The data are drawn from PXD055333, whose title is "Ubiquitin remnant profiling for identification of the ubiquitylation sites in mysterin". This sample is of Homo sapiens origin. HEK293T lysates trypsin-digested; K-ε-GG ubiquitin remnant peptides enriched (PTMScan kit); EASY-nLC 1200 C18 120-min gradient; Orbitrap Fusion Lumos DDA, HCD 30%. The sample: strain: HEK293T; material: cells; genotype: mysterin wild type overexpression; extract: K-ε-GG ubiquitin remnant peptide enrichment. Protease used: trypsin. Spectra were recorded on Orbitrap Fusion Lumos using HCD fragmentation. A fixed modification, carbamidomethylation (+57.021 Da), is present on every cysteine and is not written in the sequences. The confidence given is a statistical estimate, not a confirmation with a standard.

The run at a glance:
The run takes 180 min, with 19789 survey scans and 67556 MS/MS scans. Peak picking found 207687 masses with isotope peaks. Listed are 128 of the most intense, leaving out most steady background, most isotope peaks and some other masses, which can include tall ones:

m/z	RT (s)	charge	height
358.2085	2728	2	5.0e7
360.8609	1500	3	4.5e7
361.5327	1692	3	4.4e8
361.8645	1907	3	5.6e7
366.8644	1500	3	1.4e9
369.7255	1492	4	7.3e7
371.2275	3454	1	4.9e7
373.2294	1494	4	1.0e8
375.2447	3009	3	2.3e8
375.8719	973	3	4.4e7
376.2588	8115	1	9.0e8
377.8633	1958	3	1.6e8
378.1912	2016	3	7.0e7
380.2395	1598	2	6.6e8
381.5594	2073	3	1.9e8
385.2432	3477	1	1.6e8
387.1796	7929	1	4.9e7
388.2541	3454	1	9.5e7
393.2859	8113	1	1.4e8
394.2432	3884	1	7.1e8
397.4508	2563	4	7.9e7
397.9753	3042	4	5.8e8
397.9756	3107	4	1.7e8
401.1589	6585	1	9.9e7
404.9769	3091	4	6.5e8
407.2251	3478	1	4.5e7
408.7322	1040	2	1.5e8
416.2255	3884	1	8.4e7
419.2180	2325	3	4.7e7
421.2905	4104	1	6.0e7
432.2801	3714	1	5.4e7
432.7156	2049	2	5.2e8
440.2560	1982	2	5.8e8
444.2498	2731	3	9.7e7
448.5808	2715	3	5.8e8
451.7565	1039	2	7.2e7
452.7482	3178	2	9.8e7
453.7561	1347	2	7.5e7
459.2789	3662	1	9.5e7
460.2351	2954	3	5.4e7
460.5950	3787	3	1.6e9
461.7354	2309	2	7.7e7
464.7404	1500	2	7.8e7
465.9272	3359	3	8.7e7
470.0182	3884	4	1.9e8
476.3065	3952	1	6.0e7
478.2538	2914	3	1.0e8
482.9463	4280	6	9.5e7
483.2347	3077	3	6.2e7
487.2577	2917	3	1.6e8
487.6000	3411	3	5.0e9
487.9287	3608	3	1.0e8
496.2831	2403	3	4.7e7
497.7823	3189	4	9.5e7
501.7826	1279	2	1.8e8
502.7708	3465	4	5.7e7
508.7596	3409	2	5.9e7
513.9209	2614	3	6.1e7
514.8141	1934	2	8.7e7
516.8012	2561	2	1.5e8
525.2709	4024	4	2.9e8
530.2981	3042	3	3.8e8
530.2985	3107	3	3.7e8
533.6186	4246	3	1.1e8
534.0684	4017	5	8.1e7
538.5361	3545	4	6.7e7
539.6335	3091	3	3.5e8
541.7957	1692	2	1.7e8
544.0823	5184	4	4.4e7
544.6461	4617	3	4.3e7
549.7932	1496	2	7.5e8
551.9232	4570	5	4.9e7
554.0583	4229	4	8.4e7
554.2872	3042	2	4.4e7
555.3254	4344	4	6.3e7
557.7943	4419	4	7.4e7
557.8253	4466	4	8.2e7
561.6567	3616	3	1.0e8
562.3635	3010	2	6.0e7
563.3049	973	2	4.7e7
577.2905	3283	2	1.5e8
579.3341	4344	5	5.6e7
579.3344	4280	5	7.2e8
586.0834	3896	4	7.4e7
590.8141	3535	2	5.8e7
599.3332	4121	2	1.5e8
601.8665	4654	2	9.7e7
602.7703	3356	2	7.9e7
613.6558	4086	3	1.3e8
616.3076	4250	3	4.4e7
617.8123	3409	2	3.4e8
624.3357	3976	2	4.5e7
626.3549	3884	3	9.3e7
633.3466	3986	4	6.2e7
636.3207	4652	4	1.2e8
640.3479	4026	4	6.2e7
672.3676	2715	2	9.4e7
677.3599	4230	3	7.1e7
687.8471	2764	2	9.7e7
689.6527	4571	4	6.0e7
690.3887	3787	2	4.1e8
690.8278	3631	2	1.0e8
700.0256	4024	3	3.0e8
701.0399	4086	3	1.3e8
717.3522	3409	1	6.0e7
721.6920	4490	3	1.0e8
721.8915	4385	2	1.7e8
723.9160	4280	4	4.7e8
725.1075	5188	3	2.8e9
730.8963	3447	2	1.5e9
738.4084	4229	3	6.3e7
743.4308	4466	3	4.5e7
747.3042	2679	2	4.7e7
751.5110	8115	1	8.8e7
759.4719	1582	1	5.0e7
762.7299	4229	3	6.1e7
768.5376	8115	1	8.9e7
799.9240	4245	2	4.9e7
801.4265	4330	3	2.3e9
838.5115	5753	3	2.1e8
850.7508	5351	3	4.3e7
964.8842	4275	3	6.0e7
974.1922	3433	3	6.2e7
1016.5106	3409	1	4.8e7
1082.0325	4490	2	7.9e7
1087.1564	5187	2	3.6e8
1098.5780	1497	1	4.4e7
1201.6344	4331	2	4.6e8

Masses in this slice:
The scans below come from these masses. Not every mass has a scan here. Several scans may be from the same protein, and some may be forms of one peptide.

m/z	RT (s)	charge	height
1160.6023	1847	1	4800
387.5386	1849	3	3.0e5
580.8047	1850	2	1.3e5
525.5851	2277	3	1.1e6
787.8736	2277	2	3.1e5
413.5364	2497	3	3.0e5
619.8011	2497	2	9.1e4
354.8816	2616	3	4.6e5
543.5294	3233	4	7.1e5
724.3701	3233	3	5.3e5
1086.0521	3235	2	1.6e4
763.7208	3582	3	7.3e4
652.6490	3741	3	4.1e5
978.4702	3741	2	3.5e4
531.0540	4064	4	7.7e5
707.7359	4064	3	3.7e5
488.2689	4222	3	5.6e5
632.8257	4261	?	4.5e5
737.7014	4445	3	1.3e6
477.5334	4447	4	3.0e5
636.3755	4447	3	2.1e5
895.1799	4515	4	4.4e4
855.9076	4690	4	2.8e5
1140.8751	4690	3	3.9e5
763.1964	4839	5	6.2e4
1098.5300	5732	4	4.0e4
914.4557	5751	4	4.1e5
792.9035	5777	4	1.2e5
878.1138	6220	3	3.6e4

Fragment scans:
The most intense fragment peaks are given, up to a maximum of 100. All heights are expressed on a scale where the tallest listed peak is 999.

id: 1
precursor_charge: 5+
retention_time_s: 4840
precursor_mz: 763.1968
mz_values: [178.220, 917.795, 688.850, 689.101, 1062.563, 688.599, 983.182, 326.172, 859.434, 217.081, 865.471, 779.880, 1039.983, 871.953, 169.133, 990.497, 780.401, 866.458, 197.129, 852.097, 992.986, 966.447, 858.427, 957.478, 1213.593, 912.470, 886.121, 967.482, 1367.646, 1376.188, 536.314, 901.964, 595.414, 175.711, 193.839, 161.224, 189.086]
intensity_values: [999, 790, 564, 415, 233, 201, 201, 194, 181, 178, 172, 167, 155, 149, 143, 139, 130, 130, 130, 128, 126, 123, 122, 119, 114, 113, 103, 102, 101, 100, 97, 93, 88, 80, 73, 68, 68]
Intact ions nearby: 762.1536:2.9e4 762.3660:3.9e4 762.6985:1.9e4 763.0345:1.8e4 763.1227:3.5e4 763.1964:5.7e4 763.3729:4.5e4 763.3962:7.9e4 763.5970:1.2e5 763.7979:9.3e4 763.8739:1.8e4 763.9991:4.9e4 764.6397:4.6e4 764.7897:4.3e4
Annotated peaks: {"y15++": 779.88, "y17++ +LK(+114.04)": 957.48, "y19++ +PL": 1062.56, "y25++": 1376.19, "y25+++": 917.80, "y27+++ +PV": 983.18, "b2 +SE": 217.08, "b8": 865.47, "b22+++": 852.10, "a2": 189.09, "int PLD": 326.17}
ID: SELPLDPLPVPTEEGNPLLK(+114.04)HYRGPAGDATVASEK (uncertain, 55%)

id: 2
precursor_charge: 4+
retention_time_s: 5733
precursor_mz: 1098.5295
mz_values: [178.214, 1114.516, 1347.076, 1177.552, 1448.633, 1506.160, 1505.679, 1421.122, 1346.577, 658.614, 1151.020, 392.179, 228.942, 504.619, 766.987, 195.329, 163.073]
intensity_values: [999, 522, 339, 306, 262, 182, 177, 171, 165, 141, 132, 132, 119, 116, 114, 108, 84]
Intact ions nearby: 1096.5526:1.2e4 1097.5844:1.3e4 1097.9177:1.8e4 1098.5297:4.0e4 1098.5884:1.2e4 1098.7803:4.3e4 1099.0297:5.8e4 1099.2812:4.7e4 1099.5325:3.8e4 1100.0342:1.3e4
Annotated peaks: {"y11": 1177.55, "y20++": 1114.52, "y24++": 1346.58, "y26++ +GF": 1448.63, "y24++ isotope": 1347.08}
ID: ISGLGGMK(+114.04)PNTLVLGFYDDAPPQDHFLTDPAFSEPADSTR (uncertain, 60%)

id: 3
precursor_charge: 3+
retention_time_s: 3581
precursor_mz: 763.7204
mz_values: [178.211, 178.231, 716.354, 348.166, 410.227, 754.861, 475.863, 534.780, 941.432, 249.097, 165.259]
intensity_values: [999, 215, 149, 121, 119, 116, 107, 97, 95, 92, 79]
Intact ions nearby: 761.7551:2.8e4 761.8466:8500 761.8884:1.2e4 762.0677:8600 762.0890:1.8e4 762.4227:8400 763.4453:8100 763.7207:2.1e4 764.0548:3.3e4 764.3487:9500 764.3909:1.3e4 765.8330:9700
Annotated peaks: {"y6": 716.35, "b2 +(-17.03)-QH": 249.10, "b3 +V": 348.17, "y8-NH3": 941.43}
ID: (-17.03)-QHVIDGEK(+114.04)TIIQNPTDQQK (uncertain, 60%)

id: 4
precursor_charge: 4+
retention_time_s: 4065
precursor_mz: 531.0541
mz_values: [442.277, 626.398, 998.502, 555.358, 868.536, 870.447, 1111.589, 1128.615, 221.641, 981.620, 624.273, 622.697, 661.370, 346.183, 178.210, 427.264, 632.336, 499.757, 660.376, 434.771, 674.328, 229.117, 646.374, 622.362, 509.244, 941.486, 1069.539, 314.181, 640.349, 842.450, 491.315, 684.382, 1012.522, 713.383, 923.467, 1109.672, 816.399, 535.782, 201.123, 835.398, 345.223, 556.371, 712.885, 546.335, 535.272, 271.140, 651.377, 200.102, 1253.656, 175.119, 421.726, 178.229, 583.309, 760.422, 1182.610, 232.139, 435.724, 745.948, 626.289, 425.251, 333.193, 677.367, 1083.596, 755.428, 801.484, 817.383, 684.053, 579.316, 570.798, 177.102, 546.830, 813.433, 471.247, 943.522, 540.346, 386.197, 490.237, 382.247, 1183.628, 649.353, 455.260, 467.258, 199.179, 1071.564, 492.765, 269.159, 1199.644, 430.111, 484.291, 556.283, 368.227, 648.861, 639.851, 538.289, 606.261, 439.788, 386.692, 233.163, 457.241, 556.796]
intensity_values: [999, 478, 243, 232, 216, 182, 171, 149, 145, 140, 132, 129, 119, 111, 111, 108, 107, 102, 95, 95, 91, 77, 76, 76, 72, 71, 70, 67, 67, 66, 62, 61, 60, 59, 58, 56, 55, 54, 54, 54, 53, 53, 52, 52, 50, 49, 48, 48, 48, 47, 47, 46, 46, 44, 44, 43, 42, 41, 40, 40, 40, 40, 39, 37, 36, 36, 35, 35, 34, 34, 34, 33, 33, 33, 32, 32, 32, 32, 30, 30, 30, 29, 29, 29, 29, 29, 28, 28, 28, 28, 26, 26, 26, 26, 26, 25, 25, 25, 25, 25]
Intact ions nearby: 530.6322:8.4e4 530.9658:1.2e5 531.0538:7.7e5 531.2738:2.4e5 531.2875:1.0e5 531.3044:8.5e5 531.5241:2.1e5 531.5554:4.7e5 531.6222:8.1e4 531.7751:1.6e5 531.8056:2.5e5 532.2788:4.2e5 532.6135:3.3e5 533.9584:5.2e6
Annotated peaks: {"y1 +R": 175.12, "y2 +G": 232.14, "y3 +L": 345.22, "y4 +P": 442.28, "y4++": 221.64, "y5 +I": 555.36, "y6 +A": 626.40, "y7 +K(+114.04)": 868.54, "y7++": 434.77, "y8 +L": 981.62, "y8++": 491.32, "y9 +Q": 1109.67, "y17+++": 660.38, "y18+++ +A": 684.05, "b3 +AAG": 200.10, "b8": 816.40, "b10 +PV": 1012.52, "b11++ +Q": 570.80, "b12 +L": 1253.66, "y4-NH3": 425.25, "y9-NH3++": 546.83, "int K(+114.04)A": 314.18, "int LK(+114.04)A": 427.26, "int QLK(+114.04)": 484.29, "int GFER": 490.24, "int LK(+114.04)AI": 540.35, "y18+++ isotope": 684.38}
ID: AAGFERPSPVQLK(+114.04)AIPLGR (secure, 99%)

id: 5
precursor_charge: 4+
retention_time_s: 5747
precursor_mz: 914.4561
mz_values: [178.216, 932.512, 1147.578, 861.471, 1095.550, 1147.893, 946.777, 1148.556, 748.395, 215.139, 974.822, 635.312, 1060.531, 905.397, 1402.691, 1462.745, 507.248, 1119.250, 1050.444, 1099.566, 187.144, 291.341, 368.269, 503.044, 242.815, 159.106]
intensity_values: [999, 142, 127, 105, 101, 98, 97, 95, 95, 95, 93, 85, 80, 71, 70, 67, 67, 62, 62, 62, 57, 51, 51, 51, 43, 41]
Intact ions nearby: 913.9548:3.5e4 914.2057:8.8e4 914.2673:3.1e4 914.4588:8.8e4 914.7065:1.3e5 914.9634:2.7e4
Annotated peaks: {"y5": 507.25, "y6 +Q": 635.31, "y7 +L": 748.40, "y8 +L": 861.47, "y9 +A": 932.51, "y25+++": 974.82, "b2 +IT": 215.14, "a2": 187.14}
ID: ITSGPFEPDLYKSEMEVQDAELK(+114.04)ALLQSSASR at M+1 (uncertain, 40%); or ITSGPFEPDLYK(+114.04)SEMEVQDAELKALLQSSASR at M+1 (outside chance, 15%)
Localization is not certain.

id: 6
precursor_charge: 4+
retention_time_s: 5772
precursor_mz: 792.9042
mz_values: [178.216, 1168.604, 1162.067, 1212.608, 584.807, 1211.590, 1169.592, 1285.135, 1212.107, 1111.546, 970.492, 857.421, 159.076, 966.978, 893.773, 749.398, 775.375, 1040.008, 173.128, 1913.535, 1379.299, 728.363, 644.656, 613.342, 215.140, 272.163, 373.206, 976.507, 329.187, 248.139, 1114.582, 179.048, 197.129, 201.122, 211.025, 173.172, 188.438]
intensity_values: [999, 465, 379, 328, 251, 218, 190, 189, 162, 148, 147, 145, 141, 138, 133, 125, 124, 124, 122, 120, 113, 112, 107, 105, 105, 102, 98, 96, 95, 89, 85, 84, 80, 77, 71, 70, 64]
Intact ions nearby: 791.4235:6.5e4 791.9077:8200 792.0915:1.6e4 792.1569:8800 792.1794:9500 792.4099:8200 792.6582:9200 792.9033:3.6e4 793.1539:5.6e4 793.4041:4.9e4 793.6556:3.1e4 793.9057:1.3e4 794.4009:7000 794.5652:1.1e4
Annotated peaks: {"y4": 613.34, "y5 +D": 728.36, "y6 +E": 857.42, "y7 +I": 970.49, "y9 +PT": 1168.60, "y9++": 584.81, "y17++": 1111.55, "y18++ +T": 1162.07, "y19++ +V": 1211.59, "y20++ +F": 1285.14, "b2 +SA": 159.08, "b3 +L": 272.16, "b4 +T": 373.21, "b21-H2O++": 1212.11, "b21-NH3++": 1212.61, "int TV-CO": 173.13, "int LT-H2O": 197.13, "int TV": 201.12, "int LT": 215.14}
ID: SALTVQFVTGSFIEK(+114.04)YDPTIEDFYRK (probable, 90%)

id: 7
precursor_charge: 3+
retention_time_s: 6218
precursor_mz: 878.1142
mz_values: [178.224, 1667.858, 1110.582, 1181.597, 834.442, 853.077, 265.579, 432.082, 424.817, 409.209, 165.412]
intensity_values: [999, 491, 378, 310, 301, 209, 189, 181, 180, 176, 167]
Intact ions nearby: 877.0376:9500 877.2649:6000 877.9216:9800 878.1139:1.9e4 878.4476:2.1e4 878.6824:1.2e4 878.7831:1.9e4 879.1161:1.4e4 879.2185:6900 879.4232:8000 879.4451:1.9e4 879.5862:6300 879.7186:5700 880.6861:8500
Annotated peaks: {"y8": 1110.58, "y9 +A": 1181.60, "y13": 1667.86, "y13++": 834.44}
ID: QMLAVSATYPEFLANALTK(+114.04)YMR (uncertain, 60%)

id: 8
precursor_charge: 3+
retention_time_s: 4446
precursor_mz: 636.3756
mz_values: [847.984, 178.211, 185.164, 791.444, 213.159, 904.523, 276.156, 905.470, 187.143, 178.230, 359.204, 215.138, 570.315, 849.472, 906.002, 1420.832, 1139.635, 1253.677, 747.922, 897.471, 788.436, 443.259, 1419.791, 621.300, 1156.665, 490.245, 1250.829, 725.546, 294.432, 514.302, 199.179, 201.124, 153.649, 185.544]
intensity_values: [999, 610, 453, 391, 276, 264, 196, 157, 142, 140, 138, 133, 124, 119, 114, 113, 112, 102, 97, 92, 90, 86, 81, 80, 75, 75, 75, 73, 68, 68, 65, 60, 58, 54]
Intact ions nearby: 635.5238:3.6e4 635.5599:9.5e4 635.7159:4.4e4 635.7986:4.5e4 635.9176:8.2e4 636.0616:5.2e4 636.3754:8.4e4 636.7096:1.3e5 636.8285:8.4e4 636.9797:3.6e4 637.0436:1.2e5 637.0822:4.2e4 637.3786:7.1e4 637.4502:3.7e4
Annotated peaks: {"y2 +EK": 276.16, "y4 +VD": 490.25, "y9": 1139.64, "y9++": 570.32, "y11++ +K(+114.04)L": 747.92, "y12++ +S": 791.44, "y13++ +L": 847.98, "y14++ +L": 904.52, "b2 +VL": 213.16, "a2": 185.16, "int LS": 201.12, "int LSK(+114.04)": 443.26}
ID: VLLSK(+114.04)LPRPWIVDEK (secure, 99%)

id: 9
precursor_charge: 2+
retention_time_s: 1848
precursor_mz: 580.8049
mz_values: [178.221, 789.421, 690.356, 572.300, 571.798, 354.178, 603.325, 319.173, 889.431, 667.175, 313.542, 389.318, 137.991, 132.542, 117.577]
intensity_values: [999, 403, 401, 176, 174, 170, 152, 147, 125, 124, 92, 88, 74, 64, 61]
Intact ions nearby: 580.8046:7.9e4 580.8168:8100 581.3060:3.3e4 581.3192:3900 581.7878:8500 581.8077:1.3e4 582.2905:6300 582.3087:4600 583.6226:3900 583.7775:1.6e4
Annotated peaks: {"y3 +GSR": 319.17, "y6 +GQV": 603.33, "y7 +S": 690.36, "y8 +V": 789.42, "b2-H2O": 354.18, "parent-H2O++": 571.80, "parent-NH3++": 572.30}
ID: EK(+114.04)VSGQVGSR (probable, 90%)

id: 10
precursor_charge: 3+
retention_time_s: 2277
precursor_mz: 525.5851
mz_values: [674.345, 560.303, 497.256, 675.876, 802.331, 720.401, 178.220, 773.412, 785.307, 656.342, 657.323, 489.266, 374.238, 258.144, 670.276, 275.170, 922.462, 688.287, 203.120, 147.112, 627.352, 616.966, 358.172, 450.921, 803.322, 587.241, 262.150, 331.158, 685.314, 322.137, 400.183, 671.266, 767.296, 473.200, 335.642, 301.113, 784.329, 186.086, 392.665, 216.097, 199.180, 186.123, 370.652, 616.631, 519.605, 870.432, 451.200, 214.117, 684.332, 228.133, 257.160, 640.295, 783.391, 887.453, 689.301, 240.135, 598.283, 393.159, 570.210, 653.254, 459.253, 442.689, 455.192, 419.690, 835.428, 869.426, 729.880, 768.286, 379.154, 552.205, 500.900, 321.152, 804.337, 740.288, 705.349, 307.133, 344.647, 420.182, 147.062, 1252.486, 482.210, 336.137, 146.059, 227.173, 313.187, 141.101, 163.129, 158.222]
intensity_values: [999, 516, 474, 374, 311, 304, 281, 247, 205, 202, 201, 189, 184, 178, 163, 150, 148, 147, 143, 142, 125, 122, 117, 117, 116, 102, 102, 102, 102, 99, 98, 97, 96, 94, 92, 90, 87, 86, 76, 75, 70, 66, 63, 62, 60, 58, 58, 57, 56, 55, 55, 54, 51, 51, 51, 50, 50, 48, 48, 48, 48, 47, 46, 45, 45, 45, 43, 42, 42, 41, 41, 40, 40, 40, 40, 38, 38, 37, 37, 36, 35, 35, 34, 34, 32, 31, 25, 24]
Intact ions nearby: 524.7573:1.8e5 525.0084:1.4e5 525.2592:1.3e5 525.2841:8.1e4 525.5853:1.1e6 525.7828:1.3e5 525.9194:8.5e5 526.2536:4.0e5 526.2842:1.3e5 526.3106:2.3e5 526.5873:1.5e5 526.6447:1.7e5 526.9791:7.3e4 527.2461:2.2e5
Annotated peaks: {"y1 +K": 147.11, "y2 +Q": 275.17, "y3 +V": 374.24, "y4 +D": 489.27, "y5 +A": 560.30, "y6 +N": 674.35, "y7 +V": 773.41, "y8 +N": 887.45, "b2 +DK(+114.04)": 358.17, "b3 +D": 473.20, "b4 +N": 587.24, "b5 +T": 688.29, "b5++": 344.65, "b6 +N": 802.33, "b7++ +V": 451.20, "y2-H2O": 257.16, "y2-NH3": 258.14, "y6-H2O": 656.34, "y6-NH3": 657.32, "y8-NH3": 870.43, "b3-H2O": 455.19, "b4-NH3": 570.21, "b5-H2O": 670.28, "b5-NH3": 671.27, "b5-H2O++": 335.64, "b5-NH3++": 336.14, "b6-H2O": 784.33, "b6-NH3": 785.31, "b6-H2O++": 392.67, "b6-NH3++": 393.16, "b7-NH3++": 442.69, "int NA": 186.09, "int NV-CO": 186.12, "int NV": 214.12, "int NT": 216.10, "int VQ": 228.13, "int NAD": 301.11, "int VNAD": 400.18}
ID: DK(+114.04)DNTNVNADVQK (secure, 99%)

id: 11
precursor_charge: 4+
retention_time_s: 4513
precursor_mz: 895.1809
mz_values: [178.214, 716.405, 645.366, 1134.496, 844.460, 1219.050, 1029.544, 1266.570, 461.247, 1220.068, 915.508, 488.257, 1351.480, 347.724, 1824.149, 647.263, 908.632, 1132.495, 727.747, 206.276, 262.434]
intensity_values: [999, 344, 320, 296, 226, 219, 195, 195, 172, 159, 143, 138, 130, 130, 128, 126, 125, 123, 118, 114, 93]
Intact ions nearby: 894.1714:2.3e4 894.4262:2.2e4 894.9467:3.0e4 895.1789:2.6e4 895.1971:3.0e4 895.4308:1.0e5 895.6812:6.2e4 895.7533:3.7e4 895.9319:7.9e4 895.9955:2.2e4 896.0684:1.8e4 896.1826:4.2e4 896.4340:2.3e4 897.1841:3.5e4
Annotated peaks: {"y4": 461.25, "y6 +AL": 645.37, "y7 +A": 716.41, "y8 +Q": 844.46, "y9 +A": 915.51, "y10 +N": 1029.54, "b18++": 1134.50, "b21-NH3++": 1266.57}
ID: KIYCVACQELDSDVDK(+114.04)DNPALNAQAALSQAR (uncertain, 40%); or K(+114.04)IYCVACQELDSDVDKDNPALNAQAALSQAR (outside chance, 20%)
Localization is not certain.

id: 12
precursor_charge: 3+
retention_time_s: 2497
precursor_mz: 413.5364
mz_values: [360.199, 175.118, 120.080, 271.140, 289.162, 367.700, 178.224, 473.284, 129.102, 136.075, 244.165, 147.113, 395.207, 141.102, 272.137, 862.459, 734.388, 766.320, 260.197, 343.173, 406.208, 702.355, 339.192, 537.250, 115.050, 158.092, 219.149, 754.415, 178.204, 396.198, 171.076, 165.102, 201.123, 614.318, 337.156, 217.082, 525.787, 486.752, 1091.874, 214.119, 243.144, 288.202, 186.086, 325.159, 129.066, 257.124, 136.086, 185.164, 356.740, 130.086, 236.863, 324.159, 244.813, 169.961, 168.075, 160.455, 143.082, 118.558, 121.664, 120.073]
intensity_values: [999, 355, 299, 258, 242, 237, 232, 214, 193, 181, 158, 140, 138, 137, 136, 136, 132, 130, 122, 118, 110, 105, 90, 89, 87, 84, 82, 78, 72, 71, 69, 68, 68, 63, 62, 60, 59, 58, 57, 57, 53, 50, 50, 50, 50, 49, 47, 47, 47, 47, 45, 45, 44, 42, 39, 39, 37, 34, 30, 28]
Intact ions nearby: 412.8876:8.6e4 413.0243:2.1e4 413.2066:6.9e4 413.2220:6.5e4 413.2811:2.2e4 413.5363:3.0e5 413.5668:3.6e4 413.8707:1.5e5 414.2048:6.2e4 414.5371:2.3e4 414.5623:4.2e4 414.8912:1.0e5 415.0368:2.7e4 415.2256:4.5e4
Annotated peaks: {"y1 +R": 175.12, "y2 +N": 289.16, "y3 +A": 360.20, "y4 +I": 473.28, "y7 +GGD": 702.36, "b2 +YK(+114.04)": 406.21, "b3 +M": 537.25, "b6 +GGD": 766.32, "y1-NH3": 158.09, "y2-NH3": 272.14, "y3-NH3": 343.17, "immonium Y": 136.08}
ID: YK(+114.04)MGGDIANR (secure, 99%)

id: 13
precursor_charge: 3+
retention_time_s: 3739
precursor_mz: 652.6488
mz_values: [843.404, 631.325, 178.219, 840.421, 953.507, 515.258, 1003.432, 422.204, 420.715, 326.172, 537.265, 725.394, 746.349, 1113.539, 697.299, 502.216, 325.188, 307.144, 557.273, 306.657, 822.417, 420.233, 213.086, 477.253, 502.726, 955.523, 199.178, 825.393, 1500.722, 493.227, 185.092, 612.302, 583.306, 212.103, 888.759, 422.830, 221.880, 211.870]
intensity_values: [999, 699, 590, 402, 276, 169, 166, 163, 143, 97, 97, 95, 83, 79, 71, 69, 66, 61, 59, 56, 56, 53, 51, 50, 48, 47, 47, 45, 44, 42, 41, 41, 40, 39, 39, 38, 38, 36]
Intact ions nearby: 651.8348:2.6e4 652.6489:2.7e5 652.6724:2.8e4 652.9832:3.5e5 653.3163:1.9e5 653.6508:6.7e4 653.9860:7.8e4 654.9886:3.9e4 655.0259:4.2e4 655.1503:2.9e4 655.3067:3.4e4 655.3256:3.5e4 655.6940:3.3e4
Annotated peaks: {"y2 +CK": 307.14, "y3 +L": 420.23, "y5 +PN": 631.33, "y6 +D": 746.35, "y7 +P": 843.40, "y7++": 422.20, "y8 +C": 1003.43, "y8++": 502.22, "b4": 515.26, "b5 +P": 612.30, "b5++": 306.66, "b6 +L": 725.39, "b7 +D": 840.42, "b7++": 420.72, "b8 +L": 953.51, "b8++": 477.25, "b9 +C": 1113.54, "b9++": 557.27, "b14++": 825.39, "b7-H2O": 822.42, "int SP": 185.09, "int PN": 212.10, "int PD": 213.09, "int PNL": 325.19, "int PLD": 326.17, "int PDPNL": 537.27, "int PDPNLC": 697.30}
ID: K(+114.04)GQSPLDLCPDPNLCK (secure, 99%)

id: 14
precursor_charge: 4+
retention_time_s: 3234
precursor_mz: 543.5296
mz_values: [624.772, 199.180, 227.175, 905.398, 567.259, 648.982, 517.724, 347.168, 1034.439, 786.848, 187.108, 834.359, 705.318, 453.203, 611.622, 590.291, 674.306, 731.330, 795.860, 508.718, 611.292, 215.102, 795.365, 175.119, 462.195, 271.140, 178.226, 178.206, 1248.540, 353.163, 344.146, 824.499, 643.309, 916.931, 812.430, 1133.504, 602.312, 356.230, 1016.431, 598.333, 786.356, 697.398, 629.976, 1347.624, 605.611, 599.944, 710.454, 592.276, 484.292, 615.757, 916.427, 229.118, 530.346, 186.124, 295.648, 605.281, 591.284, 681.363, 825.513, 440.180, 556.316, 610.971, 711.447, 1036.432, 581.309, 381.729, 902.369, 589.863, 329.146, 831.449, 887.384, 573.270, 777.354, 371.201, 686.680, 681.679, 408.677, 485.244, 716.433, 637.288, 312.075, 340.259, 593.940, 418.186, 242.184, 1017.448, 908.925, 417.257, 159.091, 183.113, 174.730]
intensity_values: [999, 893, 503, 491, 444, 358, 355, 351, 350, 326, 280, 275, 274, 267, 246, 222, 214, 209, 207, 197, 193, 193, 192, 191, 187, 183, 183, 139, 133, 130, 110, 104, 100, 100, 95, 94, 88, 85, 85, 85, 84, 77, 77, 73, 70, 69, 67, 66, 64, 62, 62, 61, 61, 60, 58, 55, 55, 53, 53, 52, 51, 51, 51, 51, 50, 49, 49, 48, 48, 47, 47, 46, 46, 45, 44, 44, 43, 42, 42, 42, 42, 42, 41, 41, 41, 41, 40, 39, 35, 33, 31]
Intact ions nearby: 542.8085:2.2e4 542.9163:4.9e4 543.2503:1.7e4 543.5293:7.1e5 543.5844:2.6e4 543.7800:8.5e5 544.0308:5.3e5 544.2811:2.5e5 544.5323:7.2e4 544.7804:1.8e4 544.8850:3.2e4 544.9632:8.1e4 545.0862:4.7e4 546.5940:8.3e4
Annotated peaks: {"y1 +R": 175.12, "y3 +GD": 347.17, "y4 +D": 462.20, "y5 +K": 590.29, "y5++": 295.65, "y6 +D": 705.32, "y6++": 353.16, "y7 +E": 834.36, "y8 +A": 905.40, "y8++": 453.20, "y9 +E": 1034.44, "y9++": 517.72, "y10 +V": 1133.50, "y10++": 567.26, "y11 +D": 1248.54, "y11++": 624.77, "y12++ +V": 674.31, "y13++ +N": 731.33, "y14++ +Q": 795.37, "y15++ +K(+114.04)": 916.43, "y15+++": 611.29, "y16+++ +L": 648.98, "y17+++ +L": 686.68, "b2 +LL": 227.18, "b3 +L": 340.26, "b5 +K(+114.04)Q": 710.45, "b6 +N": 824.50, "y5-NH3": 573.27, "y7-H2O++": 408.68, "y8-H2O": 887.38, "y9-H2O": 1016.43, "y9-H2O++": 508.72, "y14-H2O++": 786.36, "y14-NH3++": 786.85, "a2": 199.18, "int VD-CO": 187.11, "int VD": 215.10, "int VE": 229.12, "int NVD": 329.15, "int DVE": 344.15, "int LK(+114.04)": 356.23, "int LK(+114.04)Q": 484.29, "int K(+114.04)QN": 485.24, "int LK(+114.04)QN": 598.33, "y15+++ isotope": 611.62, "y14++ isotope": 795.86, "y15++ isotope": 916.93}
ID: LLLK(+114.04)QNVDVEAEDKDGDR (secure, 99%)

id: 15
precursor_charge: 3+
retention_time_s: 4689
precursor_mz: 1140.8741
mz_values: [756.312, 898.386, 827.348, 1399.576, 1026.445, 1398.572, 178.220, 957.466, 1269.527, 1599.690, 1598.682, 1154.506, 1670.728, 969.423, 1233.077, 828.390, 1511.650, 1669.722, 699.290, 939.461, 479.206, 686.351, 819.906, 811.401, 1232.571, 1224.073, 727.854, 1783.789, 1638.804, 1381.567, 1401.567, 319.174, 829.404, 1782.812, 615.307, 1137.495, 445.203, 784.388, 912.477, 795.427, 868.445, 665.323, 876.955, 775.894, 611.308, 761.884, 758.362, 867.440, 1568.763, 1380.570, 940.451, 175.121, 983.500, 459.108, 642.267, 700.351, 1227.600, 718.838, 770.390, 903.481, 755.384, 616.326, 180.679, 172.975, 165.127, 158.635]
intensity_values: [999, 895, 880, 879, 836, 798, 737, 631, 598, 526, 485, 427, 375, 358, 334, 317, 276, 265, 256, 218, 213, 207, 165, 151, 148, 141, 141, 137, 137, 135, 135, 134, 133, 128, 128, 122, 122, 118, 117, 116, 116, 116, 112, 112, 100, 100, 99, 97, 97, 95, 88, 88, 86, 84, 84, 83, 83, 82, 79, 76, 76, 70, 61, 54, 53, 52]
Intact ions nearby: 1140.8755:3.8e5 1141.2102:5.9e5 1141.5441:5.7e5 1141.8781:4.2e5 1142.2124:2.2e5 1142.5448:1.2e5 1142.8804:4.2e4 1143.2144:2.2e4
Annotated peaks: {"y1 +R": 175.12, "y3 +GS": 319.17, "y4 +C": 479.21, "y5 +Y": 642.27, "y6 +G": 699.29, "y7 +G": 756.31, "y8 +A": 827.35, "y9 +A": 898.39, "y10 +A": 969.42, "y11 +G": 1026.45, "y12 +Q": 1154.51, "y13 +D": 1269.53, "y14 +E": 1398.57, "y15 +I": 1511.65, "y16 +S": 1598.68, "y17 +A": 1669.72, "y18 +L": 1782.81, "y26++": 1232.57, "b3 +DSK(+114.04)": 445.20, "b5 +GL": 615.31, "b6 +A": 686.35, "b9 +AAE": 957.47, "b15++": 727.85, "b16++ +L": 784.39, "b17 +A": 1638.80, "b17++": 819.91, "y12-NH3": 1137.50, "y14-H2O": 1380.57, "y14-NH3": 1381.57, "y26-NH3++": 1224.07, "b8-NH3": 811.40, "b9-H2O": 939.46, "b9-NH3": 940.45, "b15-H2O++": 718.84, "b18-H2O++": 867.44, "y26++ isotope": 1233.08, "y14 isotope": 1399.58, "y16 isotope": 1599.69, "y17 isotope": 1670.73}
ID: DSK(+114.04)GLAAAEPTANGGLALASIEDQGAAAGGYCGSR (secure, 99%)

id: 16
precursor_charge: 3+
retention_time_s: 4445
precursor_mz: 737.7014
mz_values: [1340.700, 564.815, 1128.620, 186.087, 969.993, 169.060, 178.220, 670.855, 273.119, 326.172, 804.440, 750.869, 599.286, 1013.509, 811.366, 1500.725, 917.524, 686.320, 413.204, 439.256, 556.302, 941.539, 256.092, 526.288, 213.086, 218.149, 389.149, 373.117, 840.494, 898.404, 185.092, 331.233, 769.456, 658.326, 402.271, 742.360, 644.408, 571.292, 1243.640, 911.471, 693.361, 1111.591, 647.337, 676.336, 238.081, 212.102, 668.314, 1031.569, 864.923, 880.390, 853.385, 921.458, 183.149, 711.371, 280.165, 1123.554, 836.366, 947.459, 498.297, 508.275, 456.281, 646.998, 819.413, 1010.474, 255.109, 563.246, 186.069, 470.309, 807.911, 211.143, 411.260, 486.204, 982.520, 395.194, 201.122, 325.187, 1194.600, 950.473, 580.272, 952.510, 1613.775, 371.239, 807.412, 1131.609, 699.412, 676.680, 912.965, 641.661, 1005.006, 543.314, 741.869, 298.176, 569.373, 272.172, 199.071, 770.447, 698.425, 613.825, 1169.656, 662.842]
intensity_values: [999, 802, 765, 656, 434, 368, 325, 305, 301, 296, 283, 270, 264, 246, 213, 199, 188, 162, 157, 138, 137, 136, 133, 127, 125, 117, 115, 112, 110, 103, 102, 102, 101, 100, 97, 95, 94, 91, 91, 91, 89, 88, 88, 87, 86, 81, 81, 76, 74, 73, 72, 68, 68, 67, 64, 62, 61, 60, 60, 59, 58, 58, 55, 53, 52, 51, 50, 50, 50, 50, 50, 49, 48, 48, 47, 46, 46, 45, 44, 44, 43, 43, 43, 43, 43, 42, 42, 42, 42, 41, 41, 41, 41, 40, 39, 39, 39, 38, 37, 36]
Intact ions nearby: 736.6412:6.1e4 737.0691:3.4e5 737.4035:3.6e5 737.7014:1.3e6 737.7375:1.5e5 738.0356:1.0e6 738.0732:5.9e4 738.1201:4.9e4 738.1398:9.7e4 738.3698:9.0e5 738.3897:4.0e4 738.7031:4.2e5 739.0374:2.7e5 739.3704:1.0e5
Annotated peaks: {"y2 +AK": 218.15, "y3 +L": 331.23, "y4 +A": 402.27, "y5 +K(+114.04)": 644.41, "y6 +C": 804.44, "y7 +L": 917.52, "y8 +N": 1031.57, "y9 +P": 1128.62, "y9++": 564.82, "y10 +D": 1243.64, "y11 +P": 1340.70, "y11++": 670.86, "y12 +C": 1500.73, "y12++": 750.87, "y13++ +L": 807.41, "y14++ +D": 864.92, "y15++ +L": 921.46, "y16++ +P": 969.99, "y16+++": 647.00, "y17++ +S": 1013.51, "b2 +GQ": 186.09, "b3 +S": 273.12, "b7": 711.37, "y2-NH3": 201.12, "y9-NH3": 1111.59, "y9-NH3++": 556.30, "y12-H2O++": 741.87, "y12-NH3++": 742.36, "y17-NH3++": 1005.01, "b2-NH3": 169.06, "b3-H2O": 255.11, "b3-NH3": 256.09, "b6-H2O": 580.27, "b7-H2O": 693.36, "b8-H2O": 853.39, "int PL-CO": 183.15, "int SP": 185.09, "int PL": 211.14, "int PN": 212.10, "int PD": 213.09, "int SPL-H2O": 280.17, "int SPL": 298.18, "int PNL": 325.19, "int PLD": 326.17, "int CPD": 373.12, "int DLC": 389.15, "int SPLD": 413.20, "int PLDL": 439.26, "int DLCP": 486.20, "int PLDLC": 599.29, "y16+++ isotope": 647.34, "y13++ isotope": 807.91}
ID: GQSPLDLCPDPNLCK(+114.04)ALAK (secure, 99%)

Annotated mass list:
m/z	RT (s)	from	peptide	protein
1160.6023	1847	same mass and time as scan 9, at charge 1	EK(+114.04)VSGQVGSR	MIB1
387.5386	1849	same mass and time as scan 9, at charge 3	EK(+114.04)VSGQVGSR	MIB1
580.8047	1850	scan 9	EK(+114.04)VSGQVGSR	MIB1
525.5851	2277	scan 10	DK(+114.04)DNTNVNADVQK	MIB1
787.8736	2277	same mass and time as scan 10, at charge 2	DK(+114.04)DNTNVNADVQK	MIB1
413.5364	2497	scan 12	YK(+114.04)MGGDIANR	PA2G4
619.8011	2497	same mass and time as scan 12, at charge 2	YK(+114.04)MGGDIANR	PA2G4
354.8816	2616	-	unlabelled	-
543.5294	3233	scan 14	LLLK(+114.04)QNVDVEAEDKDGDR	MIB1
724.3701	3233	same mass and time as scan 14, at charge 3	LLLK(+114.04)QNVDVEAEDKDGDR	MIB1
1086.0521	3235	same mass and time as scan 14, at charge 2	LLLK(+114.04)QNVDVEAEDKDGDR	MIB1
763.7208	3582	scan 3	(-17.03)-QHVIDGEK(+114.04)TIIQNPTDQQK (uncertain)	PA2G4, if the peptide is right
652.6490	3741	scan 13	K(+114.04)GQSPLDLCPDPNLCK	MIB1
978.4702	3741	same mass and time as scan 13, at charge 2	K(+114.04)GQSPLDLCPDPNLCK	MIB1
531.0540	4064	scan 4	AAGFERPSPVQLK(+114.04)AIPLGR	DDX20
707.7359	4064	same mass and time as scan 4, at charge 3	AAGFERPSPVQLK(+114.04)AIPLGR	DDX20
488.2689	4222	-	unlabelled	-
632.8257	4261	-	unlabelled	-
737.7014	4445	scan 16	GQSPLDLCPDPNLCK(+114.04)ALAK	MIB1
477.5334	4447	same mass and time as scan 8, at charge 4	VLLSK(+114.04)LPRPWIVDEK	MIB1
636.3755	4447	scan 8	VLLSK(+114.04)LPRPWIVDEK	MIB1
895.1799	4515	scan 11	KIYCVACQELDSDVDK(+114.04)DNPALNAQAALSQAR (only a guess)	ZNRD2, if the peptide is right
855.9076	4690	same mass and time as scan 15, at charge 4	DSK(+114.04)GLAAAEPTANGGLALASIEDQGAAAGGYCGSR	SLC1A5
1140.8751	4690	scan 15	DSK(+114.04)GLAAAEPTANGGLALASIEDQGAAAGGYCGSR	SLC1A5
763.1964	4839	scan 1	SELPLDPLPVPTEEGNPLLK(+114.04)HYRGPAGDATVASEK (uncertain)	SLC1A5, if the peptide is right
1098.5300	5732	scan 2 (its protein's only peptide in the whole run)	ISGLGGMK(+114.04)PNTLVLGFYDDAPPQDHFLTDPAFSEPADSTR (uncertain)	SLC12A9, if the peptide is right (rests on one peptide)
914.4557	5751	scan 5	ITSGPFEPDLYKSEMEVQDAELK(+114.04)ALLQSSASR at M+1 (only a guess)	PA2G4, if the peptide is right
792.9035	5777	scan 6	SALTVQFVTGSFIEK(+114.04)YDPTIEDFYRK	RAP2B
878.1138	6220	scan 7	QMLAVSATYPEFLANALTK(+114.04)YMR (uncertain)	DDX20, if the peptide is right

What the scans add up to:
- Scans 8, 9, 10, 13, 14 and 16: 6 peptides of E3 ubiquitin-protein ligase MIB1 (MIB1, Q86YT6). These scans cover residues 482-499, 614-628, 772-791, 795-804 and 937-949 of its 1006 residues.